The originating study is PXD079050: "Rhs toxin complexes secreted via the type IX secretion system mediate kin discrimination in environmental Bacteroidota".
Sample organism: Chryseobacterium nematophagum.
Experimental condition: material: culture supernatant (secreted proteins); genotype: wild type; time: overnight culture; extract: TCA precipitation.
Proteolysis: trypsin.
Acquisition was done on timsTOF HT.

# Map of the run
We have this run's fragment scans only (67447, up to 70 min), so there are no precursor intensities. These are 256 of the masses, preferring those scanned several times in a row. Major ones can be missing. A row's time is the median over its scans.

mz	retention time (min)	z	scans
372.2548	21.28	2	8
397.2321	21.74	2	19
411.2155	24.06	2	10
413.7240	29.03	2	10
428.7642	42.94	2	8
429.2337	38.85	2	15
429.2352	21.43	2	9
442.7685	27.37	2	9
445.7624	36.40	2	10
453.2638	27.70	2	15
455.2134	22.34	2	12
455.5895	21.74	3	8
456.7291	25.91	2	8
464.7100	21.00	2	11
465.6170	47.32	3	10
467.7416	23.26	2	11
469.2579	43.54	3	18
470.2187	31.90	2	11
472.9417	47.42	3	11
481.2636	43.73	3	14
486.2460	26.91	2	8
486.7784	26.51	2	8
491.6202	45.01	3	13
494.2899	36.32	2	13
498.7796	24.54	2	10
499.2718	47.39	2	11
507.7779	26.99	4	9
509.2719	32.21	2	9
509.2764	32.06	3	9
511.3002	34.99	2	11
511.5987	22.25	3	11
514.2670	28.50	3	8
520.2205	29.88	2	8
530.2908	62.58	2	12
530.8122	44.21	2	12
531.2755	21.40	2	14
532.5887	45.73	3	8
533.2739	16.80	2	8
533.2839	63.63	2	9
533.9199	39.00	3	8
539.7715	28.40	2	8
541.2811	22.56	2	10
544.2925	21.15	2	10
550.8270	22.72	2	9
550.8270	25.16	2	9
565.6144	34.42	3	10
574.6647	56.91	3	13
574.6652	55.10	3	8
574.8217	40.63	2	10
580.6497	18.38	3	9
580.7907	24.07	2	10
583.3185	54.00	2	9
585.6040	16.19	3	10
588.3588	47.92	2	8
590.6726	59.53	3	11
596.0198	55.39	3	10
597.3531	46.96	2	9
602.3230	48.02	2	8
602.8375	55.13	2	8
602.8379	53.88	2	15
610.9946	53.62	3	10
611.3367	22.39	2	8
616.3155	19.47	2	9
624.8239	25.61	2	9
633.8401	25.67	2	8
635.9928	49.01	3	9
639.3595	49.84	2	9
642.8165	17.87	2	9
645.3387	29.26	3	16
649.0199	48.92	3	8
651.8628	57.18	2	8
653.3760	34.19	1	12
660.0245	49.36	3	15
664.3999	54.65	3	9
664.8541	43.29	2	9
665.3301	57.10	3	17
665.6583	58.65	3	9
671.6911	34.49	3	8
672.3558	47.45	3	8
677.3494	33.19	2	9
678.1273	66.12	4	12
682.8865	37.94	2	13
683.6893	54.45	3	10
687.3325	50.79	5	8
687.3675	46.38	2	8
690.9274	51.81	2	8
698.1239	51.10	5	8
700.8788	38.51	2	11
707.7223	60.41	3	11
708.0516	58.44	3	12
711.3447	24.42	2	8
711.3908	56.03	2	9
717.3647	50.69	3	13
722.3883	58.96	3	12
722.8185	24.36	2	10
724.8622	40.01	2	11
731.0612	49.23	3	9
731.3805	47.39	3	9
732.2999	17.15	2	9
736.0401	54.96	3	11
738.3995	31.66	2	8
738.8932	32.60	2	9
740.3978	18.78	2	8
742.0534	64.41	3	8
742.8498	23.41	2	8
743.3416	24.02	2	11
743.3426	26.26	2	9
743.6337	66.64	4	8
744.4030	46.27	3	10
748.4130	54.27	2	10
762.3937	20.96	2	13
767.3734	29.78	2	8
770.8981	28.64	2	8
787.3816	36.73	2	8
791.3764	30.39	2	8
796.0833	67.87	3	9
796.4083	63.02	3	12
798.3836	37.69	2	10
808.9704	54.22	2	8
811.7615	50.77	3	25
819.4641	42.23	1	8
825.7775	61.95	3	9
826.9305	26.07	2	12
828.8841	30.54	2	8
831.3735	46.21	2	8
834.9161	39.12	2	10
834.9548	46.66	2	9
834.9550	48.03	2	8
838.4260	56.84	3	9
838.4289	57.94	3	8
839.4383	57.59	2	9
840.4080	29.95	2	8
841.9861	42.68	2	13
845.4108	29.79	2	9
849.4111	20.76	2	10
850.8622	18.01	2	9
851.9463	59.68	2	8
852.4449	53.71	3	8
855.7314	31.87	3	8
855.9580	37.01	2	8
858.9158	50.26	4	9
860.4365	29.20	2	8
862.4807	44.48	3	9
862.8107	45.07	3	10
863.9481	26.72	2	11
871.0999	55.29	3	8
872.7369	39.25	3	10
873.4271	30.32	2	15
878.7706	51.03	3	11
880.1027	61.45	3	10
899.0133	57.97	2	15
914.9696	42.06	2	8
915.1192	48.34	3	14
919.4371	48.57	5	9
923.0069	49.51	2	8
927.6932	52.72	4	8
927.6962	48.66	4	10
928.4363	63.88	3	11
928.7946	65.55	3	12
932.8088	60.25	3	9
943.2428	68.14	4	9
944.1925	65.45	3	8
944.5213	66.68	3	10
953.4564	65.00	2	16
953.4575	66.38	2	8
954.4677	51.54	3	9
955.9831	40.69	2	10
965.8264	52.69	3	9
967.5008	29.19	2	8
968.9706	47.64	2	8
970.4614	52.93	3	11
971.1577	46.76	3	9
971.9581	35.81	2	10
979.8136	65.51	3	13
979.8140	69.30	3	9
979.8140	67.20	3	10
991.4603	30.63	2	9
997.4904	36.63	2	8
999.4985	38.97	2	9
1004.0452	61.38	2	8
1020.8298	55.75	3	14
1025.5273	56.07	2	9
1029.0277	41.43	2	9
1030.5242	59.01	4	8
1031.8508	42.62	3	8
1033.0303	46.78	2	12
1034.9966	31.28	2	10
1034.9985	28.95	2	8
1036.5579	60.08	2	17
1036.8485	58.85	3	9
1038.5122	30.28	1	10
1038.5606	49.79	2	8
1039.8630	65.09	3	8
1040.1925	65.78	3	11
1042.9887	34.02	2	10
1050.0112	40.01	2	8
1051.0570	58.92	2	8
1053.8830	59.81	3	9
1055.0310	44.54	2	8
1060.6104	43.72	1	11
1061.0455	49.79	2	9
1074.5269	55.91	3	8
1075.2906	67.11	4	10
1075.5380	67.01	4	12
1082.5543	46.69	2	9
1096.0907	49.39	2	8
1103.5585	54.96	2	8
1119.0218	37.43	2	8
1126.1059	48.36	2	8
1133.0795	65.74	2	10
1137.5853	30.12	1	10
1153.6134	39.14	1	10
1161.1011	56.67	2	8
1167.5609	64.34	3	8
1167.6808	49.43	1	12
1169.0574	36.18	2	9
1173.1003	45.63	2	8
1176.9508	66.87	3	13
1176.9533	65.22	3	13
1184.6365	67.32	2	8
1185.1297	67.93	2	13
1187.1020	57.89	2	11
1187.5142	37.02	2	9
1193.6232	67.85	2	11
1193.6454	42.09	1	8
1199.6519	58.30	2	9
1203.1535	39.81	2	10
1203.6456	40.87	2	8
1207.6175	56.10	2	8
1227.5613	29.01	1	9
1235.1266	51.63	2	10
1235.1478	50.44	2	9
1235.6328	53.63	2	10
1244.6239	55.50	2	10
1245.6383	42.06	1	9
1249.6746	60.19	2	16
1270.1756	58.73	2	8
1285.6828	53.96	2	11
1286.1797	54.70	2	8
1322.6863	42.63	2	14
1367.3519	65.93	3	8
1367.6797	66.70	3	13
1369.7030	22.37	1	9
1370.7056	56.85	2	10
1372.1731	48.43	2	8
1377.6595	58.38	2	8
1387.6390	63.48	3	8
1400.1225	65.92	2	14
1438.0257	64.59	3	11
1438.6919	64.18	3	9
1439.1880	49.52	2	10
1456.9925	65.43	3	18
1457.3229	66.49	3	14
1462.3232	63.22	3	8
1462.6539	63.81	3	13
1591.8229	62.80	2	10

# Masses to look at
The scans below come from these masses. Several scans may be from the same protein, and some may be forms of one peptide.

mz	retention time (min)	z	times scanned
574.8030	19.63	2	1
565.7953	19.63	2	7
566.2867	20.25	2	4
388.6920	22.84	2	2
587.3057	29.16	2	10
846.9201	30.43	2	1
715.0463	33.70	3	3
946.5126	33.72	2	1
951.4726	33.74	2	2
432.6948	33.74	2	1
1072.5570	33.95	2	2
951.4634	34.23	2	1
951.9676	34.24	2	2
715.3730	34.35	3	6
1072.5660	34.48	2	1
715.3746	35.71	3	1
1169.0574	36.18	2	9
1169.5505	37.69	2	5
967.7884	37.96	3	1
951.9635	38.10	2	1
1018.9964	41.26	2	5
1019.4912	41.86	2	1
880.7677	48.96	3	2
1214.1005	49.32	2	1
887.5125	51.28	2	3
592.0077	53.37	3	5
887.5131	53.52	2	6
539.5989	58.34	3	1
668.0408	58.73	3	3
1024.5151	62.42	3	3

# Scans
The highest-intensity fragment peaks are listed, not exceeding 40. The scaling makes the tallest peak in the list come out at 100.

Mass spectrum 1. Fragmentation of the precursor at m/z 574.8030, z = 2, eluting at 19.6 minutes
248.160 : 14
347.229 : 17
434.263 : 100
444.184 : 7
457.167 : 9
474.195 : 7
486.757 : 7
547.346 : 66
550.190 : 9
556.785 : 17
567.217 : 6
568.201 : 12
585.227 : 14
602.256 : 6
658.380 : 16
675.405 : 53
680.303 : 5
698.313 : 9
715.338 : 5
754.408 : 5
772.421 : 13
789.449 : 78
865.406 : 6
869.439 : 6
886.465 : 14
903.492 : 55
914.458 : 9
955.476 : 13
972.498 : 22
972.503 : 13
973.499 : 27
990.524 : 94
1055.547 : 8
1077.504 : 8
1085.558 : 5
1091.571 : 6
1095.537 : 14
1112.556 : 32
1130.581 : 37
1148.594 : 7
Labelled peaks:
248.160 y2
347.229 y3
434.263 y4
444.184 internal-SNNQ
457.167 b5-NH3
474.195 b5
486.757 y9-H2O(2+)
547.346 y5
585.227 b6-NH3
602.256 b6
658.380 y6-NH3
675.405 y6
698.313 b7-NH3
715.338 b7
772.421 y7-NH3
789.449 y7
886.465 y8-NH3
903.492 y8
973.499 y9-NH3
990.524 y9
1091.571 y10
1148.594 p
Sequence: GTSNNQISVTK [very strong]

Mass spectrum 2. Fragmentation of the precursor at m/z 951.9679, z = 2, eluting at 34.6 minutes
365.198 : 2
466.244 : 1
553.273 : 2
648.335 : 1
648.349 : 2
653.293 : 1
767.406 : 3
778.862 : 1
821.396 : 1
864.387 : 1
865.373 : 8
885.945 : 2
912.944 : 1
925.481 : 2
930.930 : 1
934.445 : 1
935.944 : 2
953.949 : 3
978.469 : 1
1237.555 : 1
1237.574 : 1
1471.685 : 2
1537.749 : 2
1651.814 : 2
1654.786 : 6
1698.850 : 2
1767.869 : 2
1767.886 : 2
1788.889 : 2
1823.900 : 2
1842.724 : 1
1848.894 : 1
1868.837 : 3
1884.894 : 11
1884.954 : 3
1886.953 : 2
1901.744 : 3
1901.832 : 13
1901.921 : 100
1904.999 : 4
Labelled peaks:
365.198 b3
466.244 b4
553.273 b5
648.349 b6-H2O
653.293 y5
767.406 b7
865.373 y7
885.945 y16-H2O(2+)
925.481 b9
978.469 y8
1237.574 y11
1651.814 y15
1788.889 y16
Sequence: NHLTSLTGTLPN(deam)YDNNK [moderate] or NHLTSLTGTLPNYDNN(deam)K [very weak]
The fragments leave the site open.

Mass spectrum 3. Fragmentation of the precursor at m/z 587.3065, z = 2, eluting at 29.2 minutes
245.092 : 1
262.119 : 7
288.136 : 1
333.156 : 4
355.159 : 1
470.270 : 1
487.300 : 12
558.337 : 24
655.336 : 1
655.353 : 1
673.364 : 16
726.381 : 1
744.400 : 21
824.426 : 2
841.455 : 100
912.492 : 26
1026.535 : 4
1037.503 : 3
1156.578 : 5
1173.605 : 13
Labelled peaks: none made
Sequence: none found

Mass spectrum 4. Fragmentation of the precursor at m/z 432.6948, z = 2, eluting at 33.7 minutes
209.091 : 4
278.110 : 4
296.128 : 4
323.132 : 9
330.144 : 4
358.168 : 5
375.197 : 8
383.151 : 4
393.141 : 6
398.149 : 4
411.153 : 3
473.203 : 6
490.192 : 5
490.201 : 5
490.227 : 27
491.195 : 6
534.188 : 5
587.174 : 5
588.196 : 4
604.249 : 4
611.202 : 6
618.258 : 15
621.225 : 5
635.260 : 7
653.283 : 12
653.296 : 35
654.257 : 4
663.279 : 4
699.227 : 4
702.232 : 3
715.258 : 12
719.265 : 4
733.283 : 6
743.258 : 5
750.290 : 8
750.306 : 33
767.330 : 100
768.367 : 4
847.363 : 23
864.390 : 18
Labelled peaks:
278.110 internal-NY
358.168 y3-NH3
375.197 y3
393.141 internal-NYD
473.203 y4-NH3
490.192 b4
490.227 y4
653.283 y5
750.306 y6-NH3
767.330 y6
Sequence: PNYDNNK [very strong]

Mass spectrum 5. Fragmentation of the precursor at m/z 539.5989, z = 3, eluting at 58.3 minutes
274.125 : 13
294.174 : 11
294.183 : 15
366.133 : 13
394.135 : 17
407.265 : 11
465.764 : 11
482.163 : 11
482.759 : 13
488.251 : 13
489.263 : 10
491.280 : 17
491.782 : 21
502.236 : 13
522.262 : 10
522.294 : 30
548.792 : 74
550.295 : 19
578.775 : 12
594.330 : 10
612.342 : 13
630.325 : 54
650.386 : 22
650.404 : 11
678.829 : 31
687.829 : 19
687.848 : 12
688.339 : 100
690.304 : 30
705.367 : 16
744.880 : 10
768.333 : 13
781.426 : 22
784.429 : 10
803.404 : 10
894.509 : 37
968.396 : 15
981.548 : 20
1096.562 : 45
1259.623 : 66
Labelled peaks:
294.183 y2
407.265 y3
482.759 y8-NH3(2+)
488.251 internal-LMKD
491.280 y8(2+)
491.782 y8(2+)+i
522.294 y4
548.792 y9(2+)
630.325 y10(2+)
650.386 y5
678.829 y11-H2O(2+)
687.829 y11(2+)
781.426 y6
894.509 y7
981.548 y8
1096.562 y9
1259.623 y10
Sequence: ELDYDSLMKDIFK [very strong]

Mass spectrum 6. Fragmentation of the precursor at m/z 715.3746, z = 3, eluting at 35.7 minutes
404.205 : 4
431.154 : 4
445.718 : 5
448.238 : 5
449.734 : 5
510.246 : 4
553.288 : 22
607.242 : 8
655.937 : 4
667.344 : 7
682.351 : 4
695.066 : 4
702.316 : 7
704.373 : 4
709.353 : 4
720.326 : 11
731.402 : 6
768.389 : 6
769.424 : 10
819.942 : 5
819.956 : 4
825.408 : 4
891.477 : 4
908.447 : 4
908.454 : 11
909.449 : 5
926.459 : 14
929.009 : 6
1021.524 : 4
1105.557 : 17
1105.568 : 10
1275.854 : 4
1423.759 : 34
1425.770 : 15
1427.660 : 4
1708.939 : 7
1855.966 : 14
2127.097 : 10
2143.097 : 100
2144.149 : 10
Labelled peaks:
404.205 b8-H2O(2+)
553.288 y9(2+)
667.344 b6
731.402 y6
768.389 b7
825.408 b8
908.447 b9-H2O
909.449 b9-H2O+i
926.459 b9
1021.524 b10-H2O
1105.568 y9
Sequence: N(deam)HLTSLTGTLPNYDNNKLK [strong]

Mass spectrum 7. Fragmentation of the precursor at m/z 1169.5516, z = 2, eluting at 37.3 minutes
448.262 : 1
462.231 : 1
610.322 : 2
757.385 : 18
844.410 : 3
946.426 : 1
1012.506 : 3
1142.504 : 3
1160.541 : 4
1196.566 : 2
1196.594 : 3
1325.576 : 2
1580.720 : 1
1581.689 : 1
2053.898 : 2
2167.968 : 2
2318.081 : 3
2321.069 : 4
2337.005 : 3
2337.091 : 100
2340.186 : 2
Labelled peaks:
462.231 y4
610.322 b5
757.385 y7
844.410 y8
946.426 y18(2+)
1012.506 y10
1142.504 b10
1160.541 p-H2O(2+)
1196.594 y12
1581.689 b15
2167.968 y20
Sequence: GILYYN(deam)DSTNPSPASPPTASER [weak] or GILYYNDSTN(deam)PSPASPPTASER [very weak]
The fragments leave the site open.

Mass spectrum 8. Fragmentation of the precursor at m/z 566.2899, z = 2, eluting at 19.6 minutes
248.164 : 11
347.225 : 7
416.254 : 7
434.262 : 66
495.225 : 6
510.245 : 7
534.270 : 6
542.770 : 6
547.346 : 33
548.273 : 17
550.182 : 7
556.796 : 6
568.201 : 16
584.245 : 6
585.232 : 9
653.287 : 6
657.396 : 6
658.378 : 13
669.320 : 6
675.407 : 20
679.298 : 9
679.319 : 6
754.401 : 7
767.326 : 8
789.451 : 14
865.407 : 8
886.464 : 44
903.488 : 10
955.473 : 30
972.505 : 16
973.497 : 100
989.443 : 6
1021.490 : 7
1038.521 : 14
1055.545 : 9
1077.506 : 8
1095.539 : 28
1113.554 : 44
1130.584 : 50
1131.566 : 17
Relative to scan 1, the neutral mass is about 17.03 Da lighter. Recurring here: scan 1's y2, y3, y4, y5, y6 and y7. Moved by the same mass: that scan's b6 to 585.232, y8 to 886.464, y9 to 973.497.
Labelled peaks:
248.164 y2
347.225 y3
416.254 y4-H2O
434.262 y4
547.346 y5
568.201 b6-NH3
585.232 b6
657.396 y6-H2O
658.378 y6-NH3
675.407 y6
767.326 b8-H2O
789.451 y7
886.464 y8
955.473 y9-H2O
973.497 y9
1131.566 p
Sequence: GTSN(-nh3)NQISVTK [moderate]

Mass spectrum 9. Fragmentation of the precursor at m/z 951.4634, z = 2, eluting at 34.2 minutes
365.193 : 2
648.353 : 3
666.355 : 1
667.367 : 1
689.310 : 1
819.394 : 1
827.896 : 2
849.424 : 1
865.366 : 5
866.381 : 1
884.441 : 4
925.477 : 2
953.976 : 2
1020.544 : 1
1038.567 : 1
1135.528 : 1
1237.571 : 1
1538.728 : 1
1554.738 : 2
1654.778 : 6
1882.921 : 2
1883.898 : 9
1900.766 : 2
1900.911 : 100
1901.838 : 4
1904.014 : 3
Labelled peaks:
365.193 b3
648.353 b6-H2O
666.355 b6
925.477 b9
1020.544 b10-H2O
1038.567 b10
1135.528 y10
Sequence: NHLTSLTGTLPNYDNNK [strong]

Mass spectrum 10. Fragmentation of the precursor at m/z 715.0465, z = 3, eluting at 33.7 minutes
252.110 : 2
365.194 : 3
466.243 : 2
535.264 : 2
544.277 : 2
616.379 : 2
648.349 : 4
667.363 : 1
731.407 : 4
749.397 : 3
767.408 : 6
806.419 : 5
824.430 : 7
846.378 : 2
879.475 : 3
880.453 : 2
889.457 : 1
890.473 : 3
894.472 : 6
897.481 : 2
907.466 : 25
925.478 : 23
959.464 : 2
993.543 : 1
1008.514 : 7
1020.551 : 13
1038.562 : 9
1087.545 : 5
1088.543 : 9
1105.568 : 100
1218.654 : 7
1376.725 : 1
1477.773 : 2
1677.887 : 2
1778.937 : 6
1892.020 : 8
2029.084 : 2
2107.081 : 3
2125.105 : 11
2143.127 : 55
Relative to scan 6, this peptide measures about 0.98 Da lighter. Recurring here: scan 6's y6 and y9. Shifted by that mass: scan 6's b7 to 767.408, b8 to 824.430, b9 to 925.478.
Labelled peaks:
252.110 b2
365.194 b3
466.243 b4
535.264 b5-H2O
544.277 y9-H2O(2+)
616.379 y5
648.349 b6-H2O
731.407 y6
749.397 b7-H2O
767.408 b7
806.419 b8-H2O
824.430 b8
894.472 y7
897.481 a9
907.466 b9-H2O
925.478 b9
1008.514 y8
1020.551 b10-H2O
1038.562 b10
1088.543 y9-NH3
1105.568 y9
1218.654 y10
1376.725 y12
1477.773 y13
1677.887 y15
1778.937 y16
1892.020 y17
2029.084 y18
2143.127 p
Sequence: NHLTSLTGTLPNYDNNKLK [very strong]

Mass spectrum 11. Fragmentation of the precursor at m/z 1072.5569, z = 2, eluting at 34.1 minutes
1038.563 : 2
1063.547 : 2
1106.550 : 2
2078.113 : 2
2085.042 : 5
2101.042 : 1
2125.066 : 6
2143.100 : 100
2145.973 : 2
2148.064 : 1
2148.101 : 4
Labelled peaks:
1038.563 b10
1063.547 p-H2O(2+)
1106.550 y9
Sequence: NHLTSLTGTLPNYDNN(deam)KLK [very weak] or NHLTSLTGTLPNYDN(deam)NKLK [very weak] or NHLTSLTGTLPN(deam)YDNNKLK [very weak]
The fragments leave the site open.

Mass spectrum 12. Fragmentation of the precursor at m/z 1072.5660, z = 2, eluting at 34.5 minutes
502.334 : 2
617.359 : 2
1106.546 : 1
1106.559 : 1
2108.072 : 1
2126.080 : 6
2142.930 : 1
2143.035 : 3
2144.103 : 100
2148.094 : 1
Labelled peaks:
502.334 y4
617.359 y5
1106.546 y9
2144.103 p
Sequence: NHLTSLTGTLPNYDN(deam)NKLK [weak]

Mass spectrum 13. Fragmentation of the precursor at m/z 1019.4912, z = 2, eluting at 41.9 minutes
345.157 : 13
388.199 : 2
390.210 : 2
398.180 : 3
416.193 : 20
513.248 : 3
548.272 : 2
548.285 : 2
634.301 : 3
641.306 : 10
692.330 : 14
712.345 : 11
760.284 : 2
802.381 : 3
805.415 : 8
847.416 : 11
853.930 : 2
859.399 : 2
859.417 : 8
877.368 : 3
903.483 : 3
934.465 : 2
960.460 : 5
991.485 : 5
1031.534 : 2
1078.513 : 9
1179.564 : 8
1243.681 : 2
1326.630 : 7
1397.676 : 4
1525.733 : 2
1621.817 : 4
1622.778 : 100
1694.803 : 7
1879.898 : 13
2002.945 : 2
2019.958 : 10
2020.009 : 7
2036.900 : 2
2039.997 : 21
Labelled peaks:
345.157 b3
388.199 a4
390.210 y4
398.180 b4-H2O
416.193 b4
513.248 b5
548.285 y6
641.306 b7
692.330 y8
712.345 b8
805.415 y9
847.416 y19(2+)
859.417 b9
934.465 y10
960.460 b10
991.485 y11
1078.513 y12
1179.564 y13
1326.630 y14
1397.676 y15
1525.733 y17
1622.778 y18
1879.898 y20
Sequence: SAWAPGAAFTSGQ(deam)IGSGTGTGR [very strong]

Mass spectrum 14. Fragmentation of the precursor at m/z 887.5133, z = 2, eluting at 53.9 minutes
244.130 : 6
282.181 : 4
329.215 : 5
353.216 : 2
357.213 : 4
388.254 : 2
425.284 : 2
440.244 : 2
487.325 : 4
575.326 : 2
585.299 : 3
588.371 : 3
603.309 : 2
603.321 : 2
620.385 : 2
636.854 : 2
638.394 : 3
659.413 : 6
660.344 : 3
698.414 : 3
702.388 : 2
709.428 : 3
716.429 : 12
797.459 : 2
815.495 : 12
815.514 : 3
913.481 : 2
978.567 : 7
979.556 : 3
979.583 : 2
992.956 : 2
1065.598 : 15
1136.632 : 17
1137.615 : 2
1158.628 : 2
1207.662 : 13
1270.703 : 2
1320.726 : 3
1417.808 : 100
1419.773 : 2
Labelled peaks:
244.130 b3
282.181 internal-PLA
353.216 internal-PLAA
357.213 b4
388.254 y3
487.325 y4
588.371 y5
620.385 b7-H2O
638.394 b7
659.413 y6
698.414 y7-H2O
709.428 b8
716.429 y7
815.495 y8
978.567 y9
1065.598 y10
1136.632 y11
1207.662 y12
1320.726 y13
1417.808 y14
Sequence: SVGIPLAASYVGATVQLK [very strong]

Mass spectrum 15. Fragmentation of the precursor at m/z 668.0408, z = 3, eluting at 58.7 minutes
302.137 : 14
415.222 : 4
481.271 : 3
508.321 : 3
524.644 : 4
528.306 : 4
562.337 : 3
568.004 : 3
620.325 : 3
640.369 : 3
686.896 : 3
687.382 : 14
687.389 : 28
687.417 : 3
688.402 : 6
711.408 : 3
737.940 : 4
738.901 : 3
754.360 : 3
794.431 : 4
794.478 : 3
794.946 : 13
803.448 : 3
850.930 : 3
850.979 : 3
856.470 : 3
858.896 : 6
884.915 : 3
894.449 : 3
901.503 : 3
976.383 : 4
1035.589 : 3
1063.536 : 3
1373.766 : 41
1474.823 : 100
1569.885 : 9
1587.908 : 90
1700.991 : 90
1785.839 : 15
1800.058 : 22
Labelled peaks:
1474.823 y14
1569.885 y15-H2O
1587.908 y15
1700.991 y16
Sequence: MGLLLAGLPYKIGGETVNR [very weak] or LAQIDQHSKIYTSTLKR [very weak]
More than one peptide fits the precursor and some of the fragments.

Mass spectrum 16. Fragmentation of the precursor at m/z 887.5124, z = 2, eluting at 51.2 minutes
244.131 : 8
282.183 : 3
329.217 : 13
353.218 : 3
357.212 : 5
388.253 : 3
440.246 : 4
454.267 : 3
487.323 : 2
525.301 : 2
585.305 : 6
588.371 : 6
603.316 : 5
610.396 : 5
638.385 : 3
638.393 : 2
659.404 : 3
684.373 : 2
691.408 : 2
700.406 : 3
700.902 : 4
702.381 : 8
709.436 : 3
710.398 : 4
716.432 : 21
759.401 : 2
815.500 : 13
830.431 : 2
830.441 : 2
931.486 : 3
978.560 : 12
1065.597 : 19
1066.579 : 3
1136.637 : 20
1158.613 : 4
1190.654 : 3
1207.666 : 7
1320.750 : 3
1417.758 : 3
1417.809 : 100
The same precursor as scan 14, but 3 min earlier. Shared peaks include that scan's y7, y8, y9, y10, y11, y12, y13 and y14.
Labelled peaks:
244.131 b3
282.183 internal-PLA
329.217 a4
353.218 internal-PLAA
357.212 b4
388.253 y3
454.267 b5
487.323 y4
588.371 y5
603.316 internal-PLAASY
610.396 a7
638.385 b7
659.404 y6
691.408 b8-H2O
700.406 y14-H2O(2+)
700.902 y14-NH3(2+)
709.436 b8
716.432 y7
815.500 y8
978.560 y9
1065.597 y10
1136.637 y11
1190.654 y12-NH3
1207.666 y12
1320.750 y13
1417.809 y14
Sequence: SVGIPLAASYVGATVQLK [very strong]

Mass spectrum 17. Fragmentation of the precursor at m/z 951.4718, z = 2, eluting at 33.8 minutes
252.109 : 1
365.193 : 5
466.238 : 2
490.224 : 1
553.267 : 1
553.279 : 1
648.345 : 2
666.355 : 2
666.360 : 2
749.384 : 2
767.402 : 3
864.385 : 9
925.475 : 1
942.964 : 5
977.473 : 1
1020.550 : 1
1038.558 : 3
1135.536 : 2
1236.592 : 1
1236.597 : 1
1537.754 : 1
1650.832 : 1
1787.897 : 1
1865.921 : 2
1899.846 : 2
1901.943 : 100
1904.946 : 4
Same precursor as scan 9 and at about the same time. Recurring here: that scan's b3, b6, b9, b10 and y10.
Labelled peaks:
252.109 b2
365.193 b3
466.238 b4
490.224 y4
553.267 b5
648.345 b6-H2O
666.355 b6
749.384 b7-H2O
767.402 b7
864.385 y7
925.475 b9
942.964 p-NH3(2+)
977.473 y8
1020.550 b10-H2O
1038.558 b10
1135.536 y10
1236.592 y11
1537.754 y14
1650.832 y15
1787.897 y16
1901.943 p
Sequence: NHLTSLTGTLPNYDNNK [very strong]

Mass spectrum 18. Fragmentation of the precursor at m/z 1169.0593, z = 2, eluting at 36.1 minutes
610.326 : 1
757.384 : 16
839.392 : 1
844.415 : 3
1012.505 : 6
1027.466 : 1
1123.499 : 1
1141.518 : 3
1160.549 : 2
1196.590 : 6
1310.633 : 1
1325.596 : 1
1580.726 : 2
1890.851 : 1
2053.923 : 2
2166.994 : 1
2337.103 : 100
Labelled peaks:
610.326 b5
757.384 y7
839.392 b7
844.415 y8
1012.505 y10
1027.466 b9
1123.499 b10-H2O
1141.518 b10
1160.549 p-NH3(2+)
1196.590 y12
1310.633 y13
1325.596 b12
1580.726 b15
1890.851 y18
2053.923 y19
2166.994 y20
2337.103 p
Sequence: GILYYNDSTNPSPASPPTASER [strong]

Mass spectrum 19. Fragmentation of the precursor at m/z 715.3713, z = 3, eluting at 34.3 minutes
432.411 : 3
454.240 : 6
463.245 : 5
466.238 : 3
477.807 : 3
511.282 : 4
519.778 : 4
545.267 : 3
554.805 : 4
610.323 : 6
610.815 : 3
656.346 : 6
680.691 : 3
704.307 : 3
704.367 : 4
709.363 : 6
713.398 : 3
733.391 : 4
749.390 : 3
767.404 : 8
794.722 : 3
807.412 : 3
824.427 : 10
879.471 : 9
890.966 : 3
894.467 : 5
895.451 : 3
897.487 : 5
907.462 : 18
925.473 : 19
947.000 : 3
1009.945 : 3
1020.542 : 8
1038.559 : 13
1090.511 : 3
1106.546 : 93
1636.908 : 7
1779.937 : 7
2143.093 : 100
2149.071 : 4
Labelled peaks:
454.240 b9-H2O(2+)
463.245 b9(2+)
466.238 b4
519.778 b10(2+)
545.267 y9-NH3(2+)
610.323 y10(2+)
709.363 p-H2O(3+)
713.398 y6-H2O
749.390 b7-H2O
767.404 b7
824.427 b8
894.467 y7
907.462 b9-H2O
925.473 b9
947.000 y17(2+)
1020.542 b10-H2O
1038.559 b10
1106.546 y9
Sequence: NHLTSLTGTLPN(deam)YDNNKLK [very weak] or NHLTSLTGTLPNYDNN(deam)KLK [very weak] or NHLTSLTGTLPNYDN(deam)NKLK [very weak]
The fragments leave the site open.

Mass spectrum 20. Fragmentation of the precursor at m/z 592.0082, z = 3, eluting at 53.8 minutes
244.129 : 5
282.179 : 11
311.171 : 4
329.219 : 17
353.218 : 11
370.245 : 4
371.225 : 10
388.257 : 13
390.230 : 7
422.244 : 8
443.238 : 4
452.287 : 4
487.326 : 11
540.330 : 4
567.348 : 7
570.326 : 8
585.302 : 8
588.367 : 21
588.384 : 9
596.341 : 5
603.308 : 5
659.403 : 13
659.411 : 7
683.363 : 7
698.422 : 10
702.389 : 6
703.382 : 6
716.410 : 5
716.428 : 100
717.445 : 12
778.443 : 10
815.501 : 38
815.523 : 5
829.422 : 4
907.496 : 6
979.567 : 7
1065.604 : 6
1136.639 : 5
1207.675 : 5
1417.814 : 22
The same neutral mass as scan 16, in a different charge state, but 3 min later. Recurring here: scan 16's y5, y6, y7, y8, y10, y11, y12 and y14.
Labelled peaks:
244.129 b3
353.218 internal-PLAA
370.245 y3-H2O
371.225 y3-NH3
388.257 y3
487.326 y4
567.348 b6
588.367 y5
659.411 y6
698.422 y7-H2O
716.428 y7
778.443 b9-H2O
815.501 y8
1065.604 y10
1136.639 y11
1207.675 y12
1417.814 y14
Sequence: SVGIPLAASYVGATVQLK [very strong]

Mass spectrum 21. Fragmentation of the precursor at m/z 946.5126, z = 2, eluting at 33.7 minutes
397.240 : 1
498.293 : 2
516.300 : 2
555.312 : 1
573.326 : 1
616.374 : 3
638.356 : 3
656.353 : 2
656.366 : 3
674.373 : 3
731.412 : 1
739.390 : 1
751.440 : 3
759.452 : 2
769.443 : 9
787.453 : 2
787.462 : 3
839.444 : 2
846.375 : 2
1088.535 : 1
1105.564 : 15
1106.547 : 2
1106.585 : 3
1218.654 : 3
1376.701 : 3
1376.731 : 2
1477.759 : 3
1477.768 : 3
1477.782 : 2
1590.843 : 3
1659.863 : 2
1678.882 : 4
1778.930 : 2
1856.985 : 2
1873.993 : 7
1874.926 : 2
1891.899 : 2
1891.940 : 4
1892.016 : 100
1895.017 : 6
Relative to scan 10, this peptide measures about 251.11 Da lighter. Recurring here: that scan's y5, y6, y9, y10, y12, y13 and y16. Moved by the same mass: that scan's b7 to 516.300 (b5 here), b8 to 573.326 (b6 here), b9 to 674.373 (b7 here), b10 to 787.453 (b8 here).
Labelled peaks:
397.240 b4-H2O
498.293 b5-H2O
516.300 b5
555.312 b6-H2O
573.326 b6
616.374 y5
656.366 b7-H2O
674.373 b7
731.412 y6
739.390 y13(2+)
769.443 b8-H2O
787.453 b8
839.444 y15(2+)
1088.535 y9-NH3
1105.564 y9
1218.654 y10
1376.731 y12
1477.768 y13
1590.843 y14
1659.863 y15-H2O
1778.930 y16
1892.016 p
Sequence: LTSLTGTLPNYDNNKLK [very strong]

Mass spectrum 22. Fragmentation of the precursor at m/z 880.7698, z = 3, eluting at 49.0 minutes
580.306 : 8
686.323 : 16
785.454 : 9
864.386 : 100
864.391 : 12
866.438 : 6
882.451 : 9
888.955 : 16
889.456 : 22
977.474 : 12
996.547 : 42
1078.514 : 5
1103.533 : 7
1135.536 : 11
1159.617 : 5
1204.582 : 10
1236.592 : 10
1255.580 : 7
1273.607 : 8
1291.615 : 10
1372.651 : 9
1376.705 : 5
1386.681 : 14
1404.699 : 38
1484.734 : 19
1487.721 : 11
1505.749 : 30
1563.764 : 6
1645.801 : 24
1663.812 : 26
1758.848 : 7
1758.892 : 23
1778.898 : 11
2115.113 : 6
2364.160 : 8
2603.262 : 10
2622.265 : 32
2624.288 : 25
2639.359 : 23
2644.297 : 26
Compared with scan 17, the neutral mass is about 738.36 Da heavier. Recurring here: scan 17's y7, y8, y10 and y11. Shifted by that mass: that scan's b3 to 1103.533 (b8 here), b4 to 1204.582 (b9 here), b5 to 1291.615 (b10 here), b6 to 1404.699 (b11 here), b7 to 1505.749 (b12 here).
Labelled peaks:
864.386 y7
888.955 b15(2+)
889.456 b15(2+)+i
977.474 y8
1078.514 y9
1103.533 b8
1135.536 y10
1204.582 b9
1236.592 y11
1273.607 b10-H2O
1291.615 b10
1376.705 a11
1386.681 b11-H2O
1404.699 b11
1487.721 b12-H2O
1505.749 b12
1645.801 b14-H2O
1663.812 b14
1758.892 b15-H2O
2364.160 y20
Sequence: FEWFKN(deam)HLTSLTGTLPNYDNNK [moderate]

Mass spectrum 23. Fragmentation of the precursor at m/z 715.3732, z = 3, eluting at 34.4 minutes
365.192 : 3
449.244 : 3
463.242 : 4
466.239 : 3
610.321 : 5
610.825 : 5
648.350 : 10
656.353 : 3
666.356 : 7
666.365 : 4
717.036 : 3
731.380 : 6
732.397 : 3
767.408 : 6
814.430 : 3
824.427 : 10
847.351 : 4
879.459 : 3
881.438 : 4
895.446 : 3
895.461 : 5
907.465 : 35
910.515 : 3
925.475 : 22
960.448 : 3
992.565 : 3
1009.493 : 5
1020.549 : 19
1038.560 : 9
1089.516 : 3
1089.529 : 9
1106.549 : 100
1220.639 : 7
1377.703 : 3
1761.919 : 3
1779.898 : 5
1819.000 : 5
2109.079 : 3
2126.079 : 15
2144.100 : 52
Labelled peaks:
365.192 b3
463.242 b9(2+)
466.239 b4
610.321 y10(2+)
610.825 y10(2+)+i
648.350 b6-H2O
666.356 b6
732.397 y6
767.408 b7
824.427 b8
895.446 y7
907.465 b9-H2O
925.475 b9
1009.493 y8
1020.549 b10-H2O
1038.560 b10
1089.516 y9-NH3
1106.549 y9
1377.703 y12
1761.919 y16-H2O
1779.898 y16
2144.100 p
Sequence: NHLTSLTGTLPNYDNN(deam)KLK [very weak] or NHLTSLTGTLPNYDN(deam)NKLK [very weak]
The fragments leave the site open.

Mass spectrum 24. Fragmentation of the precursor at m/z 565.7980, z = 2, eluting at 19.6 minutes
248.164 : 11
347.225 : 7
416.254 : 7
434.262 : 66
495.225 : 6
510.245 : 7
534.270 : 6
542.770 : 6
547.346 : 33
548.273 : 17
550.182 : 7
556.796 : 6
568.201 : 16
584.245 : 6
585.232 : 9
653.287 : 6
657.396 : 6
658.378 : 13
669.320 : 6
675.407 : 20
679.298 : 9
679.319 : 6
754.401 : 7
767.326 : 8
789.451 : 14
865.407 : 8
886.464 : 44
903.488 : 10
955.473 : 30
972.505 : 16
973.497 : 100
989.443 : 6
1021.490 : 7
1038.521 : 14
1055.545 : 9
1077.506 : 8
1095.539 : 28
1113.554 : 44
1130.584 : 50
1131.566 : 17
Relative to scan 1, the neutral mass is about 18.01 Da lighter. Recurring here: scan 1's y2, y3, y4, y5, y6, y7 and y8. Shifted by that mass: that scan's b6 to 584.245, y9 to 972.505.
Labelled peaks:
248.164 y2
347.225 y3
416.254 y4-H2O
434.262 y4
547.346 y5
556.796 p-H2O(2+)
584.245 b6
657.396 y6-H2O
658.378 y6-NH3
675.407 y6
679.319 b7-H2O
767.326 b8-NH3
789.451 y7
865.407 b9-H2O
886.464 y8-NH3
903.488 y8
955.473 y9-NH3
972.505 y9
1055.545 y10-H2O
1130.584 p
Sequence: GTS(-h2o)NNQISVTK [weak] or GT(-h2o)SNNQISVTK [very weak]
The fragments leave the site open.

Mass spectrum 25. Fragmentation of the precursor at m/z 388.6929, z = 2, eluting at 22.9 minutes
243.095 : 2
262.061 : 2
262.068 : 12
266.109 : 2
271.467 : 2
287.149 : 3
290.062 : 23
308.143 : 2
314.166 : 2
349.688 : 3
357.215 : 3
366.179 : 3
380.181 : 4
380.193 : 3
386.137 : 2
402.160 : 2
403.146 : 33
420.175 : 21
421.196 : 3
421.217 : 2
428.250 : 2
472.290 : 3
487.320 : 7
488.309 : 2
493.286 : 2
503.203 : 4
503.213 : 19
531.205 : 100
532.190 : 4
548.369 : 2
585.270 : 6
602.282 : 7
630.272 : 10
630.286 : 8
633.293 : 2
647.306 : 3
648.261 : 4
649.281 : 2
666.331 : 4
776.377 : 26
Labelled peaks: none made
Sequence: no peptide assigned

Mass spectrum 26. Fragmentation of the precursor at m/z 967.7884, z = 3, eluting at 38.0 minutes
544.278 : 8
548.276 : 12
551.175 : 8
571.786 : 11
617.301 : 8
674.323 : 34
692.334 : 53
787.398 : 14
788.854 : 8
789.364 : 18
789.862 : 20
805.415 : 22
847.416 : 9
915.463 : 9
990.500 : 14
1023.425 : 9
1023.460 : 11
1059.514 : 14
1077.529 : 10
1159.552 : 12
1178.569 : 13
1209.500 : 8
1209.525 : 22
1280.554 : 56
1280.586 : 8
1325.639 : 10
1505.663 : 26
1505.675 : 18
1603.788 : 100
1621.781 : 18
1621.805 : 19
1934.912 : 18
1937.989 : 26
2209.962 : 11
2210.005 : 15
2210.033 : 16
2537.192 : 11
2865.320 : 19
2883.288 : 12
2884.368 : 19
Compared with scan 13, this peptide measures about 863.38 Da heavier. Recurring here: that scan's y6, y8 and y9.
Labelled peaks:
548.276 y6
617.301 y7-H2O
674.323 y8-H2O
692.334 y8
787.398 y9-H2O
788.854 b16(2+)
805.415 y9
915.463 y10-H2O
990.500 y11
1023.425 b10
1059.514 y12-H2O
1077.529 y12
1178.569 y13
1209.525 b11
1280.554 b12
1325.639 y14
1505.675 b15
1603.788 y18-H2O
1621.781 y18
2210.005 b22
2537.192 y27-H2O
Sequence: SVC(cam)SSTDKSAWAPGAAFTSGQIGSGTGTGR [strong]

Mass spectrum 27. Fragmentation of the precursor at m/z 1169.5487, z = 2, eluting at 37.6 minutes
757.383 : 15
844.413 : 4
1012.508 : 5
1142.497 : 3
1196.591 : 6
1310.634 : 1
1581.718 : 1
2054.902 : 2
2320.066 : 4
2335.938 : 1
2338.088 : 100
Relative to scan 18, this peptide measures about 0.98 Da heavier. Shared peaks include that scan's y7, y8, y10, y12 and y13. Shifted by that mass: scan 18's b10 to 1142.497, b15 to 1581.718, y19 to 2054.902.
Labelled peaks:
757.383 y7
844.413 y8
1012.508 y10
1142.497 b10
1196.591 y12
1310.634 y13
1581.718 b15
2054.902 y19
2338.088 p
Sequence: GILYYN(deam)DSTNPSPASPPTASER [moderate]

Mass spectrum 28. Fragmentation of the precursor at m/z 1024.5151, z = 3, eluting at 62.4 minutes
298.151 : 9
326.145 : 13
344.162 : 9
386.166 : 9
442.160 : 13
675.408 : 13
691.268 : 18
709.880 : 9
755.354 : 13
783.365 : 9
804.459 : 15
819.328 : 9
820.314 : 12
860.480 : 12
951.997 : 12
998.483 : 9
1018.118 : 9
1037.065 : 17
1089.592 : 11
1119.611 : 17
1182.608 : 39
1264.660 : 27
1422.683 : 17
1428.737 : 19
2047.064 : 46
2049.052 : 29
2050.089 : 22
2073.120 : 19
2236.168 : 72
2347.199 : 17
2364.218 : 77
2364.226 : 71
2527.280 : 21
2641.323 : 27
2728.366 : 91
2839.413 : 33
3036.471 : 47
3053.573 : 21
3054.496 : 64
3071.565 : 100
Labelled peaks:
326.145 b3-H2O
344.162 b3
675.408 y6
691.268 b6-NH3
819.328 b7-NH3
860.480 y8
951.997 y18(2+)
1037.065 y20(2+)
1182.608 y22(2+)
1428.737 y26(2+)
2073.120 y20
2236.168 y21
2347.199 y22-NH3
2364.226 y22
2527.280 y23
2641.323 y24
2728.366 y25
2839.413 y26-NH3
Sequence: NTQSNYQYGLAALTEVLDTENALTDAKK [strong]

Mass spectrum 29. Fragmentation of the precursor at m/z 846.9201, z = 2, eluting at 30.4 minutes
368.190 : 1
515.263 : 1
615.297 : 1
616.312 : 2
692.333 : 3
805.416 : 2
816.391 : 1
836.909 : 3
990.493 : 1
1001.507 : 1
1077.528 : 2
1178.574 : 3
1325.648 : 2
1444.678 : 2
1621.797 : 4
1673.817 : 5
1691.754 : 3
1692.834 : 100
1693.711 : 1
Relative to scan 26, the neutral mass is about 1208.52 Da lighter. Shared peaks include scan 26's y8, y9, y11, y12, y13, y14 and y18. Moved by the same mass: that scan's b22 to 1001.507 (b11 here).
Labelled peaks:
368.190 b5
515.263 b6
616.312 b7
692.333 y8
805.416 y9
990.493 y11
1001.507 b11
1077.528 y12
1178.574 y13
1325.648 y14
1444.678 b17-NH3
1621.797 y18
1692.834 p
Sequence: APGAAFTSGQIGSGTGTGR [strong]

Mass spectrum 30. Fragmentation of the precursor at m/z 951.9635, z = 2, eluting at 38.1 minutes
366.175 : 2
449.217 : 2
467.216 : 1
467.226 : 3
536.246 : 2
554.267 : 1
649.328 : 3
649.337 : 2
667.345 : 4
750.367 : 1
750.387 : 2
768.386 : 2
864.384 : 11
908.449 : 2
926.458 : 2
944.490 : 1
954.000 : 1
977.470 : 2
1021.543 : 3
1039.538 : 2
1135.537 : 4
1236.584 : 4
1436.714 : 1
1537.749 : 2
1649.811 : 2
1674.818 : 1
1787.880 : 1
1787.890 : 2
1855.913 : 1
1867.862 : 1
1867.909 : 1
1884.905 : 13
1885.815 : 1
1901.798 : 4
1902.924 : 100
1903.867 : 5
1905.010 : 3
Compared with scan 17, the neutral mass is about 0.98 Da heavier. Shared peaks include that scan's y7, y8, y10, y11, y14 and y16. Shifted by that mass: that scan's b3 to 366.175, b4 to 467.226, b6 to 667.345, b7 to 768.386, b9 to 926.458.
Labelled peaks:
366.175 b3
449.217 b4-H2O
467.226 b4
536.246 b5-H2O
649.328 b6-H2O
667.345 b6
750.387 b7-H2O
768.386 b7
864.384 y7
908.449 b9-H2O
926.458 b9
977.470 y8
1021.543 b10-H2O
1039.538 b10
1135.537 y10
1236.584 y11
1436.714 y13
1537.749 y14
1787.890 y16
1902.924 p
Sequence: N(deam)HLTSLTGTLPNYDNNK [very strong]

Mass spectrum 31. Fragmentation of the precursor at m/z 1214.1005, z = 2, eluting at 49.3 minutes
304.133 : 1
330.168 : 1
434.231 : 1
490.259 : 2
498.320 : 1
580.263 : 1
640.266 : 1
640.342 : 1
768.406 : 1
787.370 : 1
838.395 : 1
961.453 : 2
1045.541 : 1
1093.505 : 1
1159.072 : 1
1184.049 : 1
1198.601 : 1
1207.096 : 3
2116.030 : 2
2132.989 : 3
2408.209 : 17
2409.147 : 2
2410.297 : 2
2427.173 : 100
Labelled peaks:
490.259 y4
640.342 b6
768.406 b7
961.453 y8
Sequence: AQIQQAQIDIEDLDQDIQNTK [weak]

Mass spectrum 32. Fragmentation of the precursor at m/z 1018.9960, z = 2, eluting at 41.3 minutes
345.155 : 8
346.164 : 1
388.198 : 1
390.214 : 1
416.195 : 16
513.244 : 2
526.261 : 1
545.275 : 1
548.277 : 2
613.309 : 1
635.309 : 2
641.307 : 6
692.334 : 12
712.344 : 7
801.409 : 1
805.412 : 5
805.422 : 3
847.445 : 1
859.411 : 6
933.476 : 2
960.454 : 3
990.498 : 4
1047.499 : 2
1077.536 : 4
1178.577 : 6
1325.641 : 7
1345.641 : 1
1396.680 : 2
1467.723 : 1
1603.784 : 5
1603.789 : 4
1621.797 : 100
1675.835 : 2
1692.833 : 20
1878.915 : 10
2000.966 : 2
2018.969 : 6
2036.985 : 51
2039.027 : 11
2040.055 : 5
Compared with scan 13, the neutral mass is about 0.99 Da lighter. Recurring here: that scan's b7, b8, b9, b10, y4, y6, y8 and y9. Moved by the same mass: scan 13's y10 to 933.476, y11 to 990.498, y12 to 1077.536, y13 to 1178.577, y14 to 1325.641.
Labelled peaks:
345.155 b3
388.198 a4
390.214 y4
416.195 b4
513.244 b5
545.275 internal-PGAAFT
548.277 y6
613.309 a7
635.309 y7
641.307 b7
692.334 y8
712.344 b8
805.412 y9
859.411 b9
933.476 y10
960.454 b10
990.498 y11
1047.499 b11
1077.536 y12
1178.577 y13
1325.641 y14
1345.641 b14
1396.680 y15
1467.723 y16
1603.784 y18-H2O
1621.797 y18
1675.835 y19-NH3
1692.833 y19
1878.915 y20
2036.985 p
Sequence: SAWAPGAAFTSGQIGSGTGTGR [very strong]

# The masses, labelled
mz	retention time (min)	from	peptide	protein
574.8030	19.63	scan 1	GTSNNQISVTK	T9SS C-terminal target domain-containing protein (A0A3M7L956)
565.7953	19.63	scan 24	GTS(-h2o)NNQISVTK (site uncertain)	T9SS C-terminal target domain-containing protein (A0A3M7L956)
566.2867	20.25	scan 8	GTSN(-nh3)NQISVTK (uncertain)	T9SS C-terminal target domain-containing protein (A0A3M7L956), if the peptide is right
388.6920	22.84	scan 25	unlabelled	-
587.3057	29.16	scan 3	unlabelled	-
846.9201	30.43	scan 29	APGAAFTSGQIGSGTGTGR	T9SS C-terminal target domain-containing protein (A0A3M7L956)
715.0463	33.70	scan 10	NHLTSLTGTLPNYDNNKLK	T9SS C-terminal target domain-containing protein (A0A3M7L956)
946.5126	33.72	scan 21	LTSLTGTLPNYDNNKLK	T9SS C-terminal target domain-containing protein (A0A3M7L956)
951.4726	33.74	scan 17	NHLTSLTGTLPNYDNNK	T9SS C-terminal target domain-containing protein (A0A3M7L956)
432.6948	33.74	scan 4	PNYDNNK	T9SS C-terminal target domain-containing protein (A0A3M7L956)
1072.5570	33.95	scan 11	NHLTSLTGTLPNYDNN(deam)KLK (only a guess)	T9SS C-terminal target domain-containing protein (A0A3M7L956), if the peptide is right
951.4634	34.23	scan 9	NHLTSLTGTLPNYDNNK	T9SS C-terminal target domain-containing protein (A0A3M7L956)
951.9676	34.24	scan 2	NHLTSLTGTLPN(deam)YDNNK (site uncertain)	T9SS C-terminal target domain-containing protein (A0A3M7L956)
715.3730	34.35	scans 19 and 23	NHLTSLTGTLPN(deam)YDNNKLK (only a guess)	T9SS C-terminal target domain-containing protein (A0A3M7L956), if the peptide is right
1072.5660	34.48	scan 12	NHLTSLTGTLPNYDN(deam)NKLK (uncertain)	T9SS C-terminal target domain-containing protein (A0A3M7L956), if the peptide is right
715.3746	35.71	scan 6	N(deam)HLTSLTGTLPNYDNNKLK	T9SS C-terminal target domain-containing protein (A0A3M7L956)
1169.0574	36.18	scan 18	GILYYNDSTNPSPASPPTASER	T9SS C-terminal target domain-containing protein (A0A3M7L956)
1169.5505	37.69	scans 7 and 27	GILYYN(deam)DSTNPSPASPPTASER (uncertain)	T9SS C-terminal target domain-containing protein (A0A3M7L956), if the peptide is right
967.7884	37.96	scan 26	SVC(cam)SSTDKSAWAPGAAFTSGQIGSGTGTGR	T9SS C-terminal target domain-containing protein (A0A3M7L956)
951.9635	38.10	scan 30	N(deam)HLTSLTGTLPNYDNNK	T9SS C-terminal target domain-containing protein (A0A3M7L956)
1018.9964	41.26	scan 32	SAWAPGAAFTSGQIGSGTGTGR	T9SS C-terminal target domain-containing protein (A0A3M7L956)
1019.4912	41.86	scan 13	SAWAPGAAFTSGQ(deam)IGSGTGTGR	T9SS C-terminal target domain-containing protein (A0A3M7L956)
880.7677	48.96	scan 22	FEWFKN(deam)HLTSLTGTLPNYDNNK (uncertain)	T9SS C-terminal target domain-containing protein (A0A3M7L956), if the peptide is right
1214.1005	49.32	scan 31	AQIQQAQIDIEDLDQDIQNTK (uncertain)	TolC family protein (A0A3M7L6L6), if the peptide is right
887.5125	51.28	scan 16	SVGIPLAASYVGATVQLK	T9SS C-terminal target domain-containing protein (A0A3M7L956)
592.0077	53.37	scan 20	SVGIPLAASYVGATVQLK	T9SS C-terminal target domain-containing protein (A0A3M7L956)
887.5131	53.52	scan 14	SVGIPLAASYVGATVQLK	T9SS C-terminal target domain-containing protein (A0A3M7L956)
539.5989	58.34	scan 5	ELDYDSLMKDIFK	Uncharacterized protein (A0A3M7LFF9)
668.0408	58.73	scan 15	MGLLLAGLPYKIGGETVNR (only a guess)	pcaF, if the peptide is right
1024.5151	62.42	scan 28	NTQSNYQYGLAALTEVLDTENALTDAKK	TolC family protein (A0A3M7L6L6)

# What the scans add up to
- Scans 1, 2, 4, 6, 7, 9, 10, 13, 14, 16, 17, 18, 20, 21, 24, 26, 29, 30 and 32: 10 peptides of T9SS C-terminal target domain-containing protein (D1632_17425, A0A3M7L956). These scans cover residues 120-138, 162-179, 280-309, 446-467 and 632-642 of its 1504 residues. Scans 8, 11, 12, 19, 22, 23 and 27 may belong here too.